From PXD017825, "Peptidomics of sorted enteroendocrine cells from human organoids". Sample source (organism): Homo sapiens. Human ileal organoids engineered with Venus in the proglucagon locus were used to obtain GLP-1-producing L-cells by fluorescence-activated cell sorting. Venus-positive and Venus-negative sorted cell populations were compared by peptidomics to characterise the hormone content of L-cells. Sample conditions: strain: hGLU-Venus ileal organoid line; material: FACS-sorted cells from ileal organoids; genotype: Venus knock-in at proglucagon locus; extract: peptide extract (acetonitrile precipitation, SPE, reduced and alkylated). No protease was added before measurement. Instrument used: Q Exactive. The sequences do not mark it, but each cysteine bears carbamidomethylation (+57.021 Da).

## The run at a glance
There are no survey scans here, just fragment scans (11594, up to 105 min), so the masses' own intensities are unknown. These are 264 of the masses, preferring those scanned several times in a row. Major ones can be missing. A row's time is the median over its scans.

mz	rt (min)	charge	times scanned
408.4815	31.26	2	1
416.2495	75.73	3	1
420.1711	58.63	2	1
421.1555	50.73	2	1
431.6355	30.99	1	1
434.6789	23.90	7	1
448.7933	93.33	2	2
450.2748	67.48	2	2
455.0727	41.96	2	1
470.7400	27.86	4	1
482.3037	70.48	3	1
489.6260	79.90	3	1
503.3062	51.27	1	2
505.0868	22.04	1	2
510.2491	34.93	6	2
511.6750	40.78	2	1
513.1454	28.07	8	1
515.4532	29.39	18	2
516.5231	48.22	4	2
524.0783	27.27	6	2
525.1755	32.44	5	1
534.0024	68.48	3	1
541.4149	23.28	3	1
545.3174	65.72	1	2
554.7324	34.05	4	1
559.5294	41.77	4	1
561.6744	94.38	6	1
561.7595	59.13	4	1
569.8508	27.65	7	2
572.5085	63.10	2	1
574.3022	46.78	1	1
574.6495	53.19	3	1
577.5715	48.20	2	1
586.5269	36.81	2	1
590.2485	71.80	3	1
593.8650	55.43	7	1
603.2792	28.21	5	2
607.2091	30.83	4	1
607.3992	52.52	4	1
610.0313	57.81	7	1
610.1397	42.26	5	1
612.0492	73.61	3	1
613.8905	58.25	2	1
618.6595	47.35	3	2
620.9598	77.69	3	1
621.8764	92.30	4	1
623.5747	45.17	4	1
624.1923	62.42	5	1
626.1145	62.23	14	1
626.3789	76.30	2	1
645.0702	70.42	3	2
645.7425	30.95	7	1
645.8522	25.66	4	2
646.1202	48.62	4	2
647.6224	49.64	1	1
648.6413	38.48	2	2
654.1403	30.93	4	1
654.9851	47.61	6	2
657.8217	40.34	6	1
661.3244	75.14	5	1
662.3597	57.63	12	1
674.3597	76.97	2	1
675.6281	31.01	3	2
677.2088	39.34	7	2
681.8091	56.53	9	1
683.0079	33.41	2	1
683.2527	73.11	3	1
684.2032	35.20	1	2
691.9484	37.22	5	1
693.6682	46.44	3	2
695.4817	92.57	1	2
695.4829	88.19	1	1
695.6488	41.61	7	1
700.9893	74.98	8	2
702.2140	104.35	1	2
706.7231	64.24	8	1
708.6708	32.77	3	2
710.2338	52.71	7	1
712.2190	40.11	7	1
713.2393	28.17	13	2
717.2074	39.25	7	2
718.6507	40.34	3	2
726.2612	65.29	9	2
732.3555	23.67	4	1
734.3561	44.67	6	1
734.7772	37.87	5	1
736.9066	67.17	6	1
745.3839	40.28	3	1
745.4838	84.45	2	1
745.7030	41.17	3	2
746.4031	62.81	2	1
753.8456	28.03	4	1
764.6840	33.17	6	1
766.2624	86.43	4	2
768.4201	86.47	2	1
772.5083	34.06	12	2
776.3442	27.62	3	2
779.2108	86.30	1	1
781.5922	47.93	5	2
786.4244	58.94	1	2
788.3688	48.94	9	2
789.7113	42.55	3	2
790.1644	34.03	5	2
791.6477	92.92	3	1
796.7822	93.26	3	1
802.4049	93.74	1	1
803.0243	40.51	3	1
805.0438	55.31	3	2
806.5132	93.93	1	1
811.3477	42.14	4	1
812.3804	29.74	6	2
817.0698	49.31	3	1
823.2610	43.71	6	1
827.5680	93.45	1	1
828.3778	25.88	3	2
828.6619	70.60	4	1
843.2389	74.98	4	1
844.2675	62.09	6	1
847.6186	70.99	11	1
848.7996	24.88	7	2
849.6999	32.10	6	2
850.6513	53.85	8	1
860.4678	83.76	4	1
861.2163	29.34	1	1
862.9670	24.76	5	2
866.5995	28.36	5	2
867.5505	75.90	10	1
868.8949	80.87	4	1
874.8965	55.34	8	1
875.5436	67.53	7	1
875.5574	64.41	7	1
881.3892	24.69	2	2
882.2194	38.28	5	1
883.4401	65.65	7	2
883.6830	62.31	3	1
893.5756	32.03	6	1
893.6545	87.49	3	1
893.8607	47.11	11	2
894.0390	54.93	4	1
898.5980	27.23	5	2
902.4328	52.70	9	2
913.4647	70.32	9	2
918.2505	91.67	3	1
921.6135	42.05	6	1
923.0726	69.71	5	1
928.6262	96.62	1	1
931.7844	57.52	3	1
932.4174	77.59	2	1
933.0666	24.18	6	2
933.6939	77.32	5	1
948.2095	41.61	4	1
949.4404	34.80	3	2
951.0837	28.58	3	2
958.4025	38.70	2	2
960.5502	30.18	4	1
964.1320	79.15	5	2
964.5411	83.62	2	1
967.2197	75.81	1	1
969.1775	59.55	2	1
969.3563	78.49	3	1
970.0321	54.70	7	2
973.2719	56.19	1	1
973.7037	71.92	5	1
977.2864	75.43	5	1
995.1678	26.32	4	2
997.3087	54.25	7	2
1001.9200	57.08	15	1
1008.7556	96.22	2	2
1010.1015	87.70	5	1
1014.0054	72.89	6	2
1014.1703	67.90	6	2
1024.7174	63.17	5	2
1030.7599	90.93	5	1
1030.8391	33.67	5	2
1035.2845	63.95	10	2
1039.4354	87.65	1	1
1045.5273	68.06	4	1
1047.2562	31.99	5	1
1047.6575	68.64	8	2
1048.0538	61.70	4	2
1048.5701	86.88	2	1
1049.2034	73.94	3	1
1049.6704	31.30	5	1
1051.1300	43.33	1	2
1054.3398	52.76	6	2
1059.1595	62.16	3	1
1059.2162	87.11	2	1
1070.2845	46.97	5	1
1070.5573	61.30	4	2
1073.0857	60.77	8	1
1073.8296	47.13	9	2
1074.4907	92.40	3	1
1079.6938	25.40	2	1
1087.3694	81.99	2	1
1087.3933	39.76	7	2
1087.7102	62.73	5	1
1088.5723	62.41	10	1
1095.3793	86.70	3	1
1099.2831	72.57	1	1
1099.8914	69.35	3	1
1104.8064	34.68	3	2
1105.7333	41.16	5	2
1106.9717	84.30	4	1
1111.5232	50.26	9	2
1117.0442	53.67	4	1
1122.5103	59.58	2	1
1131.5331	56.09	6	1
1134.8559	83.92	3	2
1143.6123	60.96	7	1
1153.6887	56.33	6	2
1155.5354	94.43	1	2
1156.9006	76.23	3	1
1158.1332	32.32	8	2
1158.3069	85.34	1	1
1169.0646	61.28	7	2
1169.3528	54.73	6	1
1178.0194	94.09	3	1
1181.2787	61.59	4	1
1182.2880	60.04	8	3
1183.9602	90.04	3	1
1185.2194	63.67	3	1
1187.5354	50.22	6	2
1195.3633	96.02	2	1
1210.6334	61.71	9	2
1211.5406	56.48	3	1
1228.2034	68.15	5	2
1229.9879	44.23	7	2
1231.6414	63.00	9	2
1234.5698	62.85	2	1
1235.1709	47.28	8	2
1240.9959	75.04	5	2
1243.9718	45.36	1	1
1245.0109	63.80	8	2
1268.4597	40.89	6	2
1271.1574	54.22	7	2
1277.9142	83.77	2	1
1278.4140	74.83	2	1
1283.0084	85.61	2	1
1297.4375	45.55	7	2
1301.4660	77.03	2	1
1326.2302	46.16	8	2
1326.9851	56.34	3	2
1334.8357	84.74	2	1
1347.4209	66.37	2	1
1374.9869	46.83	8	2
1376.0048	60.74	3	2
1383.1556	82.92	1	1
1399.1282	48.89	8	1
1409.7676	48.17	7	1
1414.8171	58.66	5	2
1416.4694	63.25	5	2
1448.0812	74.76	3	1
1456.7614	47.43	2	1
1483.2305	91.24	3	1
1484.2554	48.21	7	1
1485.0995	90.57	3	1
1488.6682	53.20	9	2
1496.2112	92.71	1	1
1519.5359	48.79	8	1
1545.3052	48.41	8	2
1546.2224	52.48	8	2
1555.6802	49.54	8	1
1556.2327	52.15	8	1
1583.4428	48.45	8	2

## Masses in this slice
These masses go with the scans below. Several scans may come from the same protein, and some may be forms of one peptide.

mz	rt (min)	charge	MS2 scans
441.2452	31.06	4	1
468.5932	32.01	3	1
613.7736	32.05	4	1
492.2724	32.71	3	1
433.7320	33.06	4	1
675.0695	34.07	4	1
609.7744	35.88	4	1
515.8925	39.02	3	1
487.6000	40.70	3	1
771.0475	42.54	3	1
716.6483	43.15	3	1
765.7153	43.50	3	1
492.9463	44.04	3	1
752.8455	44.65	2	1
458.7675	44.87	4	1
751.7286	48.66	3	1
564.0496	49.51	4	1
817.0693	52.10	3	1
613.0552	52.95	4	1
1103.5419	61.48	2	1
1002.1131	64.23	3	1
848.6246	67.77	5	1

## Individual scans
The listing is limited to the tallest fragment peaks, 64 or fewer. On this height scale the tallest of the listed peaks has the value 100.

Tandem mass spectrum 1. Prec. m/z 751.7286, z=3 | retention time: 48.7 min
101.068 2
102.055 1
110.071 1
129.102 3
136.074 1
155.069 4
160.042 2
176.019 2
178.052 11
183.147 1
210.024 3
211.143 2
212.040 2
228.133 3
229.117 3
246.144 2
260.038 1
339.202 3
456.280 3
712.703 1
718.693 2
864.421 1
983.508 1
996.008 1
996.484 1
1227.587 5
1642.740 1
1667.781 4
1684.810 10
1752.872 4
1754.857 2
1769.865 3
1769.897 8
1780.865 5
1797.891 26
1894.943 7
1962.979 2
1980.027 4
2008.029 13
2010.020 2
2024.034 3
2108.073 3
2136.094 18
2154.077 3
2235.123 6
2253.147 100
Identified fragments:
* 246.144 = y(2)
* 456.280 = y(4)
* 1227.587 = b(10)
* 1684.810 = b(15)
* 1797.891 = b(16)
* 1894.943 = b(17)
* 2008.029 = b(18)
* 2136.094 = b(19)
* 228.133 = y(2)-H2O
* 229.117 = y(2)-NH3
* 1667.781 = b(15)-NH3
* 1780.865 = b(16)-NH3
* 996.008 = b(18)-NH3 2+
* 1769.897 = a(16)
* 1980.027 = a(18)
* 339.202 = int. PLQ
* 102.055 = imm. E
Suggested sequence: RGWRPSSREDSLEAGLPLQV
Posterior probability: 0.90
From: Chromogranin-A (CHGA, P10645)

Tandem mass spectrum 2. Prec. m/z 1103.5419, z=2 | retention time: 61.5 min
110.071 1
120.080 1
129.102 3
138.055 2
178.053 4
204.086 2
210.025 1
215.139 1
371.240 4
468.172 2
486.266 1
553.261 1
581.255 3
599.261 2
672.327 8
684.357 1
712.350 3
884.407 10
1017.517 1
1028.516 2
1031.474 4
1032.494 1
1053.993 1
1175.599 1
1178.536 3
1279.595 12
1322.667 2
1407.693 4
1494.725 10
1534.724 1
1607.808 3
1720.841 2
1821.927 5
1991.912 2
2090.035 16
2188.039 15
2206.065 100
Identified fragments:
* 215.139 = y(2)
* 371.240 = y(3)
* 486.266 = y(4)
* 672.327 = y(6)
* 884.407 = y(8)
* 1031.474 = y(9)
* 1178.536 = y(10)
* 1279.595 = y(11)
* 1407.693 = y(12)
* 1494.725 = y(13)
* 1607.808 = y(14)
* 1821.927 = y(16)
* 1017.517 = y(18) 2+
* 599.261 = b(6)
* 712.350 = b(7)
* 1028.516 = b(10)
* 1175.599 = b(11)
* 1322.667 = b(12)
* 1534.724 = b(14)
* 1991.912 = b(18)
* 468.172 = b(5)-H2O
* 581.255 = b(6)-H2O
* 684.357 = a(7)
* 2206.065 = parent
* 120.080 = imm. F
Suggested sequence: DGPDTLLSKTFFPDGEDRPV
Posterior probability: 0.99
From: Peptide YY (PYY, P10082)

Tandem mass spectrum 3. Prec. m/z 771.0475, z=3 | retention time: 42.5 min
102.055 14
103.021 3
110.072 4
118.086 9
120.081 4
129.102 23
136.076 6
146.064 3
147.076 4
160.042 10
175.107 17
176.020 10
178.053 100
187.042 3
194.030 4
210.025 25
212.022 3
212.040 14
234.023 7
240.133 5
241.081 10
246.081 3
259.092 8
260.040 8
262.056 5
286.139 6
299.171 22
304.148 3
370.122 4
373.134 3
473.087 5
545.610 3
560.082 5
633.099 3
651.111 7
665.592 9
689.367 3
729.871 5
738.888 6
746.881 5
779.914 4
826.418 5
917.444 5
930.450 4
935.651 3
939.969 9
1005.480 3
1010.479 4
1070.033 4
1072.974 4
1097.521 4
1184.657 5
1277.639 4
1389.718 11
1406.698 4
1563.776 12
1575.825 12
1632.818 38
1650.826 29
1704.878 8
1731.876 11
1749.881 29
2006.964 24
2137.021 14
Identified fragments:
* 118.086 = y(1)
* 175.107 = y(2)
* 304.148 = y(3)
* 689.367 = b(14) 2+
* 746.881 = b(15) 2+
* 1563.776 = b(16)
* 1650.826 = b(17)
* 1749.881 = b(18)
* 939.969 = b(19) 2+
* 2137.021 = b(21)
* 1097.521 = b(22) 2+
* 286.139 = y(3)-H2O
* 1632.818 = b(17)-H2O
* 1731.876 = b(18)-H2O
* 147.076 = a(2)
* 102.055 = imm. E
Suggested sequence: SSPGKPPRLVGGPM[+15.9949]DASVEEEGV
Posterior probability: 0.75
Alternative assignments: SSP[+15.9949]GKPPRLVGGPMDASVEEEGV (confidence 0.10)
From: Cystatin-C (CST3, P01034)

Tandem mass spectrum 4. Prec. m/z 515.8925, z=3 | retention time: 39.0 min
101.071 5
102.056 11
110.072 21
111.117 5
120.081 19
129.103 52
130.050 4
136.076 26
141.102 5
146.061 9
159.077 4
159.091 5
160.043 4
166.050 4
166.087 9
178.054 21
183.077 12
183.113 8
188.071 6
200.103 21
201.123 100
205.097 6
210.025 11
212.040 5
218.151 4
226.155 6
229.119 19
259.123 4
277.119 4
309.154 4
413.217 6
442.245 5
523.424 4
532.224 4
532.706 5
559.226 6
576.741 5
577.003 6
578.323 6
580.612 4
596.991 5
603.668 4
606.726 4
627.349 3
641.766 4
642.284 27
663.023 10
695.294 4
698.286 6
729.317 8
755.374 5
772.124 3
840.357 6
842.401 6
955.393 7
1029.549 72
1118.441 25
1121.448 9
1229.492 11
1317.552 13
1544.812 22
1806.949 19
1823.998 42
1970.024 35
Identified fragments:
* 166.087 = y(1)
* 698.286 = y(5)
* 840.357 = y(7)
* 955.393 = y(8)
* 1317.552 = y(11)
* 229.119 = b(2)
* 277.119 = y(2)-H2O
* 1229.492 = y(10)-NH3
* 201.123 = a(2)
* 101.071 = imm. Q
* 102.056 = imm. E
* 110.072 = imm. H
* 120.081 = imm. F
* 136.076 = imm. Y
Suggested sequence: DLAQYDAAHHEEF
Posterior probability: 0.99
From: Nucleobindin-1 (NUCB1, Q02818)

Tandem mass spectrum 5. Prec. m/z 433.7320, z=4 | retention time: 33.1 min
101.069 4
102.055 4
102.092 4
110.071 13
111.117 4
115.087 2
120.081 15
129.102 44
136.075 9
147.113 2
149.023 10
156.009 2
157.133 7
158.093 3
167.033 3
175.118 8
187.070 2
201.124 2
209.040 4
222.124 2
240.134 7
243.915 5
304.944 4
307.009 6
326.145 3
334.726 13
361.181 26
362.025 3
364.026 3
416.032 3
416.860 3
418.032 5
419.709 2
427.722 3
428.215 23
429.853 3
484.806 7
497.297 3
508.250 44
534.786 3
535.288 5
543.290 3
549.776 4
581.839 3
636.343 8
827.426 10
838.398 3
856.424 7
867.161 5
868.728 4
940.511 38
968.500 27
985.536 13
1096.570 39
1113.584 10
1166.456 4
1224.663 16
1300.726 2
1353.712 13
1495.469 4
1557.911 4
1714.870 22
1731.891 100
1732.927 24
Identified fragments:
* 175.118 = y(1)
* 361.181 = y(3)
* 508.250 = y(4)
* 636.343 = y(5)
* 428.215 = b(7) 2+
* 968.500 = b(8)
* 1096.570 = b(9)
* 1224.663 = b(10)
* 158.093 = y(1)-NH3
* 838.398 = b(7)-NH3
* 1353.712 = b(11)-H2O
* 940.511 = a(8)
* 1731.891 = parent
* 101.069 = imm. Q
* 102.055 = imm. E
* 120.081 = imm. F
Suggested sequence: [-17.0265]-QRLRCASIQKFGER
Posterior probability: 0.90
From: Albumin (ALB, P02769, Bos taurus), a common contaminant

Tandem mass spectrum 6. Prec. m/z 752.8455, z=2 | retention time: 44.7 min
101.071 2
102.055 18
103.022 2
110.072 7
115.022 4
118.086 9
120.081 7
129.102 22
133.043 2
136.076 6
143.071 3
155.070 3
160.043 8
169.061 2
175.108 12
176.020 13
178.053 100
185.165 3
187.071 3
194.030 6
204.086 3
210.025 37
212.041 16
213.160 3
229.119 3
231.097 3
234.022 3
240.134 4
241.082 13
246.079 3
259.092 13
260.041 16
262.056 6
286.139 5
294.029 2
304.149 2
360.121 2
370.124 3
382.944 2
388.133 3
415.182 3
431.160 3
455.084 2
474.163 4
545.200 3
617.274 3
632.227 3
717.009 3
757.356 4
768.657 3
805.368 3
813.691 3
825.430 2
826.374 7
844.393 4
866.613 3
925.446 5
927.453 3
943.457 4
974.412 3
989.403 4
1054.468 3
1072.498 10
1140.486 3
Identified fragments:
* 118.086 = y(1)
* 175.108 = y(2)
* 304.149 = y(3)
* 213.160 = b(2)
* 757.356 = b(8)
* 844.393 = b(9)
* 943.457 = b(10)
* 1072.498 = b(11)
* 286.139 = y(3)-H2O
* 415.182 = y(4)-H2O
* 826.374 = b(9)-H2O
* 925.446 = b(10)-H2O
* 185.165 = a(2)
* 102.055 = imm. E
Suggested sequence: LVGGPM[+15.9949]DASVEEEGV
Posterior probability: 0.98
From: Cystatin-C (CST3, P01034)

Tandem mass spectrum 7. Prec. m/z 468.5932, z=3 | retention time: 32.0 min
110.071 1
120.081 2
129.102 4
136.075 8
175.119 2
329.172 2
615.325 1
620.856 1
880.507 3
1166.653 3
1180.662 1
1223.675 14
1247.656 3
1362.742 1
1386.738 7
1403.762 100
Identified fragments:
* 175.119 = y(1)
* 880.507 = y(8)
* 620.856 = y(11) 2+
* 615.325 = b(11) 2+
* 1166.653 = y(10)-NH3
* 1223.675 = y(11)-NH3
* 1403.762 = parent
* 120.081 = imm. F
* 136.075 = imm. Y
Suggested sequence: YGFRGPGPQLRR
Posterior probability: 0.90
From: Chromogranin-A (CHGA, P10645)

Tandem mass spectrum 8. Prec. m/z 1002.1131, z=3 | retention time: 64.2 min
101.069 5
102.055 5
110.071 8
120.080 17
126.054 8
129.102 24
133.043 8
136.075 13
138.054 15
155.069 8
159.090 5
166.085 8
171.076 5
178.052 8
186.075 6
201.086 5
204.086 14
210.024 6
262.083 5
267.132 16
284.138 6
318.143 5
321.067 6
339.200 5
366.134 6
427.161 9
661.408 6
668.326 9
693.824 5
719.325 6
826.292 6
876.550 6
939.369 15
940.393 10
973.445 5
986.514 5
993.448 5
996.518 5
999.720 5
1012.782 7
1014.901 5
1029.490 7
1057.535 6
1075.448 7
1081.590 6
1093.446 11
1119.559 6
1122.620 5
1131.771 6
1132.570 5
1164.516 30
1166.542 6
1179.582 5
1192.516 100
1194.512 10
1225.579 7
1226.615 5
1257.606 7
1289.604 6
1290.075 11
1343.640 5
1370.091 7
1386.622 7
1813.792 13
Identified fragments:
* 166.085 = y(1)
* 267.132 = y(2)
* 427.161 = y(3)
* 321.067 = b(2)
* 826.292 = b(6)
* 939.369 = b(7)
* 1093.446 = b(9)
* 1192.516 = b(10)
* 1075.448 = b(9)-H2O
* 133.043 = a(1)
* 1164.516 = a(10)
* 339.200 = int. PLQ
* 668.326 = int. PLQEAE
* 719.325 = int. PWCFK
* 101.069 = imm. Q
* 102.055 = imm. E
* 120.080 = imm. F
* 159.090 = imm. W
Suggested sequence: CCFDSRIPGVPWCFKPLQEAECTF
Posterior probability: 0.90
From: Trefoil factor 3 (TFF3, Q07654)

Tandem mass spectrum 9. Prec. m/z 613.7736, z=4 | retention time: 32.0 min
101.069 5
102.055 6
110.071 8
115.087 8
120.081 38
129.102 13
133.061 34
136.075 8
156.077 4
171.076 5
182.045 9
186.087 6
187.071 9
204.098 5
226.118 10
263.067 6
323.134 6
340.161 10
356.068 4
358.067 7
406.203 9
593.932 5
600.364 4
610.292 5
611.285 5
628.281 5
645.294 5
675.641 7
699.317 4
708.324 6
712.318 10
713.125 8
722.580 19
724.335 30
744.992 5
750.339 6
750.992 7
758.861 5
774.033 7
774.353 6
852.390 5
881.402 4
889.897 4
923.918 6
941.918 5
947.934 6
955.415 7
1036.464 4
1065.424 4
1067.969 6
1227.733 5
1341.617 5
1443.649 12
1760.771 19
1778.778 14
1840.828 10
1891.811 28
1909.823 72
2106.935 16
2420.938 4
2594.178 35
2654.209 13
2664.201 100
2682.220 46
Identified fragments:
* 133.061 = y(1)
* 204.098 = y(2)
* 263.067 = b(2)
* 1065.424 = b(9)
* 1778.778 = b(15)
* 889.897 = b(15) 2+
* 1909.823 = b(16)
* 955.415 = b(16) 2+
* 1067.969 = b(18) 2+
* 712.318 = b(18) 3+
* 750.339 = b(19) 3+
* 186.087 = y(2)-H2O
* 187.071 = y(2)-NH3
* 1760.771 = b(15)-H2O
* 1891.811 = b(16)-H2O
* 340.161 = int. PQN
* 101.069 = imm. Q
* 102.055 = imm. E
* 110.071 = imm. H
Suggested sequence: DM[+15.9949]SSDLERDHRPHVSMPQNAN
Posterior probability: 0.90
From: Calcitonin (CALCA, P01258)

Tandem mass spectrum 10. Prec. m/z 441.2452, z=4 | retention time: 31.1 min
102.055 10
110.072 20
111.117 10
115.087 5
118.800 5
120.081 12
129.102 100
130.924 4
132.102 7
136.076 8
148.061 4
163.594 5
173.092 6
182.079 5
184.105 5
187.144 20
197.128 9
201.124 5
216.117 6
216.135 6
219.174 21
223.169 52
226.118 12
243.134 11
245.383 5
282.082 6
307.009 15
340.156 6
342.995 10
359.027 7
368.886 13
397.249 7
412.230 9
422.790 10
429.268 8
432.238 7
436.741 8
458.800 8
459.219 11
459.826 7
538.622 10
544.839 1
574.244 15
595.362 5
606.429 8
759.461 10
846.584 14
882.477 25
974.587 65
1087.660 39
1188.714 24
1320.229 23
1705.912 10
Identified fragments:
* 132.102 = y(1)
* 759.461 = y(6)
* 974.587 = y(8)
* 1087.660 = y(9)
* 1188.714 = y(10)
* 459.219 = b(4)
* 574.244 = b(5)
* 243.134 = y(2)-H2O
* 226.118 = b(2)-H2O
* 340.156 = b(3)-H2O
* 216.135 = a(2)
* 436.741 = parent-H2O 4+
* 102.055 = imm. E
Suggested sequence: DKNTDTLSKKELKEL
Posterior probability: 0.90
From: Filaggrin (FLG, P20930), a common contaminant

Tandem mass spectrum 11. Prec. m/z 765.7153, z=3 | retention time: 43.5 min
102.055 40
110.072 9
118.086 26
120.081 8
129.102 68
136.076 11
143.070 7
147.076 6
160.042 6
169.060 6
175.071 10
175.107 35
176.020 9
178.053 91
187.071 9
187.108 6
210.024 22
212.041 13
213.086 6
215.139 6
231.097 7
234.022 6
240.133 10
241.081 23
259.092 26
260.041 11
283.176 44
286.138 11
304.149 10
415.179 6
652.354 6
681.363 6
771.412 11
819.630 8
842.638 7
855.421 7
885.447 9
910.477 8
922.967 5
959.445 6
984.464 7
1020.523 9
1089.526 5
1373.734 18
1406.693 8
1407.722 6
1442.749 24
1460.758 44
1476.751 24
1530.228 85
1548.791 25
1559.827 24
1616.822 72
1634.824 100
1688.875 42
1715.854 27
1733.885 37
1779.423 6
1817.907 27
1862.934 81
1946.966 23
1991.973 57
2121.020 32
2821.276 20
Relative to scan 6, this peptide measures about 790.45 Da heavier. Recurring here: scan 6's y(1), y(2) and y(3). Moved by the same mass: that scan's b(9) to 1634.824 (b(17) here), b(10) to 1733.885 (b(18) here), b(11) to 1862.934 (b(19) here).
Identified fragments:
* 118.086 = y(1)
* 175.107 = y(2)
* 304.149 = y(3)
* 175.071 = b(2)
* 681.363 = b(14) 2+
* 1476.751 = b(15)
* 1634.824 = b(17)
* 1733.885 = b(18)
* 1862.934 = b(19)
* 1991.973 = b(20)
* 2121.020 = b(21)
* 1089.526 = b(22) 2+
* 286.138 = y(3)-H2O
* 415.179 = y(4)-H2O
* 1616.822 = b(17)-H2O
* 922.967 = b(19)-H2O 2+
* 147.076 = a(2)
* 283.176 = int. PGK
* 102.055 = imm. E
Suggested sequence: SSPGKPPRLVGGPMDASVEEEGV
Posterior probability: 0.90
From: Cystatin-C (CST3, P01034)

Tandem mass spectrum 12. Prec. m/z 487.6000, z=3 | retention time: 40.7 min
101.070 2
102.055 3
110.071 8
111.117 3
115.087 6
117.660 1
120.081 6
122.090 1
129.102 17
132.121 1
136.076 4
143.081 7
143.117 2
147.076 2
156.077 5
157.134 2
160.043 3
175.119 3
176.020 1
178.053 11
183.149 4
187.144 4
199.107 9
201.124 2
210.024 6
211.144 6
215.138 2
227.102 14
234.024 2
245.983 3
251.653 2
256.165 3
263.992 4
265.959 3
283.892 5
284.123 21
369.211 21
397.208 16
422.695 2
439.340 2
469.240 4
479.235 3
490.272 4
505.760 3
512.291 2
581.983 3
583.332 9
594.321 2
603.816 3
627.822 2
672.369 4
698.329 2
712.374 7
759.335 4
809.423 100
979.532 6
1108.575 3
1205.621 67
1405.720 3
Identified fragments:
* 156.077 = y(1)
* 512.291 = y(4)
* 583.332 = y(5)
* 712.374 = y(6)
* 809.423 = y(7)
* 979.532 = y(9)
* 490.272 = y(9) 2+
* 1108.575 = y(10)
* 1205.621 = y(11)
* 143.081 = b(2)
* 256.165 = b(3)
* 115.087 = a(2)
* 183.149 = int. LP-CO
* 199.107 = int. PE-CO
* 211.144 = int. LP
* 227.102 = int. PE
* 284.123 = int. PEG
* 397.208 = int. LPEG
* 102.055 = imm. E
* 110.071 = imm. H
Suggested sequence: AALPEGLPEASRLH
Posterior probability: 0.99
From: Growth/differentiation factor 15 (GDF15, Q99988)

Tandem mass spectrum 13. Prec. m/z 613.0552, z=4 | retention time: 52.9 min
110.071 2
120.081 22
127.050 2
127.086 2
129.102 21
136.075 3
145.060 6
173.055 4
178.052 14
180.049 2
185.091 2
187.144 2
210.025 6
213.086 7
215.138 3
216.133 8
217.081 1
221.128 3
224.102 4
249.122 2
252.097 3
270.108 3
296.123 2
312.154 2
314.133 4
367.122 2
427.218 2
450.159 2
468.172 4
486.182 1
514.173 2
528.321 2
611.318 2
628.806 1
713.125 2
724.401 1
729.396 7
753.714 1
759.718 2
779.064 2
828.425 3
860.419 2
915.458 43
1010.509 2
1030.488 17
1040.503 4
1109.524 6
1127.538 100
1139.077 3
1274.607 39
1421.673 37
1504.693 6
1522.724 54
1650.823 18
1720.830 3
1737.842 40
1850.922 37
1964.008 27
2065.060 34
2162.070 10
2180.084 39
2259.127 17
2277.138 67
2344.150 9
Compared with scan 2, the neutral mass is about 243.12 Da heavier. Moved by the same mass: scan 2's y(4) to 729.396 (y(6) here), y(6) to 915.458 (y(8) here), y(8) to 1127.538 (y(10) here), y(9) to 1274.607 (y(11) here), y(10) to 1421.673 (y(12) here).
Identified fragments:
* 729.396 = y(6)
* 915.458 = y(8)
* 1030.488 = y(9)
* 1127.538 = y(10)
* 1274.607 = y(11)
* 1421.673 = y(12)
* 1522.724 = y(13)
* 1650.823 = y(14)
* 1737.842 = y(15)
* 1850.922 = y(16)
* 1964.008 = y(17)
* 2065.060 = y(18)
* 2180.084 = y(19)
* 2277.138 = y(20)
* 1139.077 = y(20) 2+
* 759.718 = y(20) 3+
* 173.055 = b(2)
* 270.108 = b(3)
* 486.182 = b(5)
* 2344.150 = b(21)
* 221.128 = y(4)-NH3 2+
* 1109.524 = y(10)-H2O
* 628.806 = y(11)-H2O 2+
* 1504.693 = y(13)-H2O
* 860.419 = y(15)-H2O 2+
* 2162.070 = y(19)-H2O
* 2259.127 = y(20)-H2O
* 252.097 = b(3)-H2O
* 367.122 = b(4)-H2O
* 468.172 = b(5)-H2O
* 1010.509 = b(10)-H2O
* 145.060 = a(2)
* 185.091 = int. PD-CO
* 187.144 = int. TL-CO
* 213.086 = int. PD
* 215.138 = int. TL
* 216.133 = int. SK
* 217.081 = int. DT
* 249.122 = int. TF
* 296.123 = int. PDT-H2O
* 314.133 = int. PDT
* 427.218 = int. PDTL
* 514.173 = int. PDGED
* 120.081 = imm. F
Suggested sequence: DGPDTLLSKTFFPDGEDRPVRS
Posterior probability: 0.99
From: Peptide YY (PYY, P10082)

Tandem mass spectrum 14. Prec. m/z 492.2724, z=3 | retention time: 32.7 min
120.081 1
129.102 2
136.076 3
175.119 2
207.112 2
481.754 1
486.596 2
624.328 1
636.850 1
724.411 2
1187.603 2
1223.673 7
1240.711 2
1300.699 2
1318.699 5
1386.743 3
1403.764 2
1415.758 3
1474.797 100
Identified fragments:
* 175.119 = y(1)
* 724.411 = y(7)
* 624.328 = y(11) 2+
* 1318.699 = y(12)
* 481.754 = b(9) 2+
* 1187.603 = b(11)
* 1300.699 = b(12)
* 486.596 = parent-NH3 3+
* 1474.797 = parent
* 120.081 = imm. F
* 136.076 = imm. Y
Suggested sequence: RAYGFRGPGPQLR
Posterior probability: 0.90
From: Chromogranin-A (CHGA, P10645)

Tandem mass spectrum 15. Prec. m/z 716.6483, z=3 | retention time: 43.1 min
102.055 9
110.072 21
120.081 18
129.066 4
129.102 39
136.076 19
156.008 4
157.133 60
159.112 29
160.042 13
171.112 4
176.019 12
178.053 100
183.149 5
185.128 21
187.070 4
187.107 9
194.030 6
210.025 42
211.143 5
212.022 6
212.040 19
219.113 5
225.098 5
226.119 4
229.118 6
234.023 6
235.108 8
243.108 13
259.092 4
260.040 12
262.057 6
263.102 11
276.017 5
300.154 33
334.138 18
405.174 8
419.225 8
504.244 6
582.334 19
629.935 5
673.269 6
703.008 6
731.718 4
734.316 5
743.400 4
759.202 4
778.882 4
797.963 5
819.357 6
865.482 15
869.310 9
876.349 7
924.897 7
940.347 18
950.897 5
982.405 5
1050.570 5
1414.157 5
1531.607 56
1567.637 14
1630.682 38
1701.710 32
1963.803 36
Identified fragments:
* 243.108 = y(2)
* 869.310 = y(7)
* 940.347 = y(8)
* 673.269 = y(11) 2+
* 1531.607 = y(13)
* 1630.682 = y(14)
* 1701.710 = y(15)
* 924.897 = y(16) 2+
* 1963.803 = y(17)
* 982.405 = y(17) 2+
* 185.128 = b(2)
* 300.154 = b(3)
* 225.098 = y(2)-H2O
* 876.349 = y(8)-CH4SO
* 157.133 = a(2)
* 171.112 = int. AV
* 187.070 = int. GE
* 219.113 = int. FA
* 229.118 = int. LD
* 235.108 = int. DF-CO
* 263.102 = int. DF
* 334.138 = int. DFA
* 102.055 = imm. E
* 110.072 = imm. H
* 120.081 = imm. F
* 136.076 = imm. Y
Suggested sequence: ALDFAVGEYNKASNDM[+15.9949]YHS
Posterior probability: 0.99
From: Cystatin-C (CST3, P01034)

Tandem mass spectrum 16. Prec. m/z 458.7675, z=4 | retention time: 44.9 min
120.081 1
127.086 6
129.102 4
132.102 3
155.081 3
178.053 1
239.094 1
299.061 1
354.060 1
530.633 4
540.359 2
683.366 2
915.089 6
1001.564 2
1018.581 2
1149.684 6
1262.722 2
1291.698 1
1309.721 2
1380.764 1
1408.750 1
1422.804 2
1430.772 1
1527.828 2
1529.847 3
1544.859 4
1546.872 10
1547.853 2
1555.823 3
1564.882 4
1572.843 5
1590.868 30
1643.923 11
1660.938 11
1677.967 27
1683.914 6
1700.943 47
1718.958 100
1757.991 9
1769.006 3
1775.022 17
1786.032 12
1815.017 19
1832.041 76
Identified fragments:
* 132.102 = y(1)
* 1149.684 = y(9)
* 1309.721 = y(10)
* 1422.804 = y(11)
* 1677.967 = y(13)
* 1775.022 = y(14)
* 155.081 = b(2)
* 683.366 = b(6)
* 1262.722 = b(11)
* 1572.843 = b(13)
* 1700.943 = b(14)
* 1660.938 = y(13)-NH3
* 1757.991 = y(14)-NH3
* 1408.750 = b(12)-NH3
* 1555.823 = b(13)-NH3
* 1683.914 = b(14)-NH3
* 127.086 = a(2)
* 1544.859 = a(13)
* 1832.041 = parent
* 120.081 = imm. F
Suggested sequence: GPVRLCPGRIRYFKI
Posterior probability: 0.99
From: Alpha-2-HS-glycoprotein (AHSG, P12763, Bos taurus), a common contaminant

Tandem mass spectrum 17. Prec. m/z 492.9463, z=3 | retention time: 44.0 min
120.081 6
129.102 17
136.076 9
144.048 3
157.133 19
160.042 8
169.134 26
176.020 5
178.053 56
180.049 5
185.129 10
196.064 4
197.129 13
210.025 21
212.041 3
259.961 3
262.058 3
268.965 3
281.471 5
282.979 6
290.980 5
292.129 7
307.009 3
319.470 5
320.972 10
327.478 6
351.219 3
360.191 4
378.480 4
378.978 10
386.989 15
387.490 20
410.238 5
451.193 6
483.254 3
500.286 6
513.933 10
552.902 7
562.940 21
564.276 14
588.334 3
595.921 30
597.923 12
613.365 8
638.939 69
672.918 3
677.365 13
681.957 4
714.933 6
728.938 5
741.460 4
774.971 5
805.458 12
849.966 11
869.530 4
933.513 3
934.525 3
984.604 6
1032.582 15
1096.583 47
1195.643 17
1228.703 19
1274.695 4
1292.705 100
Identified fragments:
* 451.193 = y(3)
* 564.276 = y(4)
* 677.365 = y(5)
* 805.458 = y(6)
* 933.513 = y(7)
* 1096.583 = y(8)
* 1195.643 = y(9)
* 1292.705 = y(10)
* 185.129 = b(2)
* 613.365 = y(5)-CH4SO
* 741.460 = y(6)-CH4SO
* 1032.582 = y(8)-CH4SO
* 1228.703 = y(10)-CH4SO
* 1274.695 = y(10)-H2O
* 157.133 = a(2)
* 360.191 = int. PVY
* 136.076 = imm. Y
Suggested sequence: LAPVYQKLLERM[+15.9949]
Posterior probability: 0.99
From: Transforming growth factor-beta-induced protein ig-h3 (TGFBI, Q15582)

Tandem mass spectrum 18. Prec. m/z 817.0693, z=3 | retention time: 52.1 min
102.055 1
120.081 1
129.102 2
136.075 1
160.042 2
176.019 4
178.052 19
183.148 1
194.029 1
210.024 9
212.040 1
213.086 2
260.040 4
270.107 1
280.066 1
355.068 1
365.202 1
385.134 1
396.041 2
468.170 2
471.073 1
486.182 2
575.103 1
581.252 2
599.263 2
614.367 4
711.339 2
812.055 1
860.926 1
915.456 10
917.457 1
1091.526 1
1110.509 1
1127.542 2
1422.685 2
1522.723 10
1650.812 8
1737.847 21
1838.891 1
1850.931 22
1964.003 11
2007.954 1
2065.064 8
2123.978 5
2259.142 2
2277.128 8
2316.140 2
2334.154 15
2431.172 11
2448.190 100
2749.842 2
The same neutral mass as scan 13, in a different charge state. Recurring here: that scan's y(10), y(13), y(14), y(15), y(16), y(17), y(18) and y(20).
Identified fragments:
* 614.367 = y(5)
* 365.202 = y(6) 2+
* 915.456 = y(8)
* 1127.542 = y(10)
* 711.339 = y(12) 2+
* 1522.723 = y(13)
* 1650.812 = y(14)
* 1737.847 = y(15)
* 1850.931 = y(16)
* 1964.003 = y(17)
* 2065.064 = y(18)
* 2277.128 = y(20)
* 2334.154 = y(21)
* 270.107 = b(3)
* 385.134 = b(4)
* 486.182 = b(5)
* 599.263 = b(6)
* 1110.509 = y(10)-NH3
* 860.926 = y(15)-NH3 2+
* 917.457 = y(16)-NH3 2+
* 2259.142 = y(20)-H2O
* 2316.140 = y(21)-H2O
* 468.170 = b(5)-H2O
* 581.252 = b(6)-H2O
* 213.086 = int. PD
* 102.055 = imm. E
* 120.081 = imm. F
Suggested sequence: DGPDTLLSKTFFPDGEDRPVRS
Posterior probability: 0.99
From: Peptide YY (PYY, P10082)

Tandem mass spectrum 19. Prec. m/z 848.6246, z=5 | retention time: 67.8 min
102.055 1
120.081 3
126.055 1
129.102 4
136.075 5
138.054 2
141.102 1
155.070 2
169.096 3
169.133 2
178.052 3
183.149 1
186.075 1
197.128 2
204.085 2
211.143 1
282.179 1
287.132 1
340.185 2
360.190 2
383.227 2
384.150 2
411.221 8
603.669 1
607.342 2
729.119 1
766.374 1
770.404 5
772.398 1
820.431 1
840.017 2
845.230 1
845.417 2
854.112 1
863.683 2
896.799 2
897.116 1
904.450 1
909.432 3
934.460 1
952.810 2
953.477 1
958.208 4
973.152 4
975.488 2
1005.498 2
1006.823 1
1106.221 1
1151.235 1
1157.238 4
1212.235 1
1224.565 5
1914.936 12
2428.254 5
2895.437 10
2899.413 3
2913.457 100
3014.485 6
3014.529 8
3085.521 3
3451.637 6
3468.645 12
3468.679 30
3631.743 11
Identified fragments: none made
Suggested sequence: unidentified

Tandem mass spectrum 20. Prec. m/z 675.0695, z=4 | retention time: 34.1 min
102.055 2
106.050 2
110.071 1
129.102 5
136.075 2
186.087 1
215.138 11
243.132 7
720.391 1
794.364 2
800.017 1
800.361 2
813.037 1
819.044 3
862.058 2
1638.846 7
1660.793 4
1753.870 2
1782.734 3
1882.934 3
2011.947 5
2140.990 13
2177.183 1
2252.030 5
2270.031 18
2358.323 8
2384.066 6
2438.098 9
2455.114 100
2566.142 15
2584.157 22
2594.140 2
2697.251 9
Identified fragments:
* 1638.846 = y(14)
* 1753.870 = y(15)
* 2011.947 = y(17)
* 2140.990 = y(18)
* 2270.031 = y(19)
* 2455.114 = y(21)
* 819.044 = y(21) 3+
* 2584.157 = y(22)
* 862.058 = y(22) 3+
* 243.132 = b(2)
* 794.364 = b(20) 3+
* 2252.030 = y(19)-H2O
* 2438.098 = y(21)-NH3
* 2566.142 = y(22)-H2O
* 215.138 = a(2)
* 2697.251 = parent
* 186.087 = int. GQ
* 102.055 = imm. E
Suggested sequence: LEGQEEEEDNRDSSMKLSFRARA
Posterior probability: 0.90
From: Chromogranin-A (CHGA, P10645)

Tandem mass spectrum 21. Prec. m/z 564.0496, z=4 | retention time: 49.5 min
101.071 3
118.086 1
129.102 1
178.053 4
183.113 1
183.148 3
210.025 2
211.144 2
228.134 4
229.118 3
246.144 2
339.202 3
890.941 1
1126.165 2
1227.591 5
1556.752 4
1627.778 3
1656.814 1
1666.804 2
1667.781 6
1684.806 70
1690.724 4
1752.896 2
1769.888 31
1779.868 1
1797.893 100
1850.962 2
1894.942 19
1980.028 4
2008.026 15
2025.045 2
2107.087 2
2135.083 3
Same neutral mass as scan 1, in a different charge state. Recurring here: scan 1's b(10), b(15), b(16), b(17), b(18) and y(2).
Identified fragments:
* 118.086 = y(1)
* 246.144 = y(2)
* 1227.591 = b(10)
* 1556.752 = b(13)
* 1627.778 = b(14)
* 1684.806 = b(15)
* 1797.893 = b(16)
* 1894.942 = b(17)
* 2008.026 = b(18)
* 228.134 = y(2)-H2O
* 229.118 = y(2)-NH3
* 1666.804 = b(15)-H2O
* 1667.781 = b(15)-NH3
* 1779.868 = b(16)-H2O
* 890.941 = b(16)-NH3 2+
* 1656.814 = a(15)
* 1769.888 = a(16)
* 1980.028 = a(18)
* 183.148 = int. LP-CO
* 211.144 = int. LP
* 339.202 = int. PLQ
* 101.071 = imm. Q
Suggested sequence: RGWRPSSREDSLEAGLPLQV
Posterior probability: 0.90
From: Chromogranin-A (CHGA, P10645)

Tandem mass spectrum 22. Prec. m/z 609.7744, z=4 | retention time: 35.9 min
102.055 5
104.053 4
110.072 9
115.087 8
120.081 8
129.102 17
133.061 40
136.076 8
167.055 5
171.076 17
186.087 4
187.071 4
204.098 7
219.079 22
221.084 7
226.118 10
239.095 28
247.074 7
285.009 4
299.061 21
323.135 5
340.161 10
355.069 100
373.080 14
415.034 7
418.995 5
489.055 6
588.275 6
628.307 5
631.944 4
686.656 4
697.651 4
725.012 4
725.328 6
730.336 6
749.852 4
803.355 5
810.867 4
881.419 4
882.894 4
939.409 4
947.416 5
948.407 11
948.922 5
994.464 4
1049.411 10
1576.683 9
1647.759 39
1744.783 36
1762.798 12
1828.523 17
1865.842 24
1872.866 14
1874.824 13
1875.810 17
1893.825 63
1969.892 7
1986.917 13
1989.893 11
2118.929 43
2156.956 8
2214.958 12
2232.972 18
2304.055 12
Against scan 9, this peptide measures about 16.00 Da lighter. The peaks in common include that scan's y(1) and y(2). Moved by the same mass, divided by the ion's charge: scan 9's b(2) to 247.074, b(9) to 1049.411, b(15) to 1762.798, b(16) to 1893.825, b(16) 2+ to 947.416.
Identified fragments:
* 133.061 = y(1)
* 204.098 = y(2)
* 247.074 = b(2)
* 1049.411 = b(9)
* 1576.683 = b(13)
* 1762.798 = b(15)
* 588.275 = b(15) 3+
* 1893.825 = b(16)
* 947.416 = b(16) 2+
* 631.944 = b(16) 3+
* 2118.929 = b(18)
* 2232.972 = b(19)
* 2304.055 = b(20)
* 186.087 = y(2)-H2O
* 187.071 = y(2)-NH3
* 1744.783 = b(15)-H2O
* 1875.810 = b(16)-H2O
* 2214.958 = b(19)-H2O
* 219.079 = a(2)
* 1865.842 = a(16)
* 226.118 = int. PQ
* 340.161 = int. PQN
* 102.055 = imm. E
* 104.053 = imm. M
* 110.072 = imm. H
Suggested sequence: DMSSDLERDHRPHVSMPQNAN
Posterior probability: 0.90
From: Calcitonin (CALCA, P01258)

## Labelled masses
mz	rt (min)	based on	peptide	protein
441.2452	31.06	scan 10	DKNTDTLSKKELKEL	FLG, a contaminant
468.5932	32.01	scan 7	YGFRGPGPQLRR	CHGA
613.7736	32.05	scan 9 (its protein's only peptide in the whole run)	DM[+15.9949]SSDLERDHRPHVSMPQNAN	CALCA (rests on one peptide)
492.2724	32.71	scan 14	RAYGFRGPGPQLR	CHGA
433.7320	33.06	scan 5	[-17.0265]-QRLRCASIQKFGER	ALB of Bos taurus, a contaminant
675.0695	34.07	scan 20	LEGQEEEEDNRDSSMKLSFRARA	CHGA
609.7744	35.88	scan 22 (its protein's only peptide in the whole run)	DMSSDLERDHRPHVSMPQNAN	CALCA (rests on one peptide)
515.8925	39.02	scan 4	DLAQYDAAHHEEF	NUCB1
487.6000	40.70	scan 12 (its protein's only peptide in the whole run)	AALPEGLPEASRLH	GDF15 (rests on one peptide)
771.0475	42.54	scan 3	SSPGKPPRLVGGPM[+15.9949]DASVEEEGV (site uncertain)	CST3
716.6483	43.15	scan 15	ALDFAVGEYNKASNDM[+15.9949]YHS	CST3
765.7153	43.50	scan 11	SSPGKPPRLVGGPMDASVEEEGV	CST3
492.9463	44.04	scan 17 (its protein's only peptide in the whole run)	LAPVYQKLLERM[+15.9949]	TGFBI (rests on one peptide)
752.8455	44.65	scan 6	LVGGPM[+15.9949]DASVEEEGV	CST3
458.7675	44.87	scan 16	GPVRLCPGRIRYFKI	AHSG of Bos taurus, a contaminant
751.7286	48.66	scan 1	RGWRPSSREDSLEAGLPLQV	CHGA
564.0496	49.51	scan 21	RGWRPSSREDSLEAGLPLQV	CHGA
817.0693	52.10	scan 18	DGPDTLLSKTFFPDGEDRPVRS	PYY
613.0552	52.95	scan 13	DGPDTLLSKTFFPDGEDRPVRS	PYY
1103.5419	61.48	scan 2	DGPDTLLSKTFFPDGEDRPV	PYY
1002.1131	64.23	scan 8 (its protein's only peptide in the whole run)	CCFDSRIPGVPWCFKPLQEAECTF	TFF3 (rests on one peptide)
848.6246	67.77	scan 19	unknown	-

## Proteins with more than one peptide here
- Scans 1, 7, 14, 20 and 21: 4 peptides of Chromogranin-A (CHGA, P10645). These scans cover residues 358-411 of its 457 residues.
- Scans 2, 13 and 18: 2 peptides of Peptide YY (PYY, P10082). These scans cover residues 68-89 of its 97 residues.
- Scans 3, 6, 11 and 15: 3 peptides of Cystatin-C (CST3, P01034). These scans cover residues 27-49 and 52-70 of its 146 residues.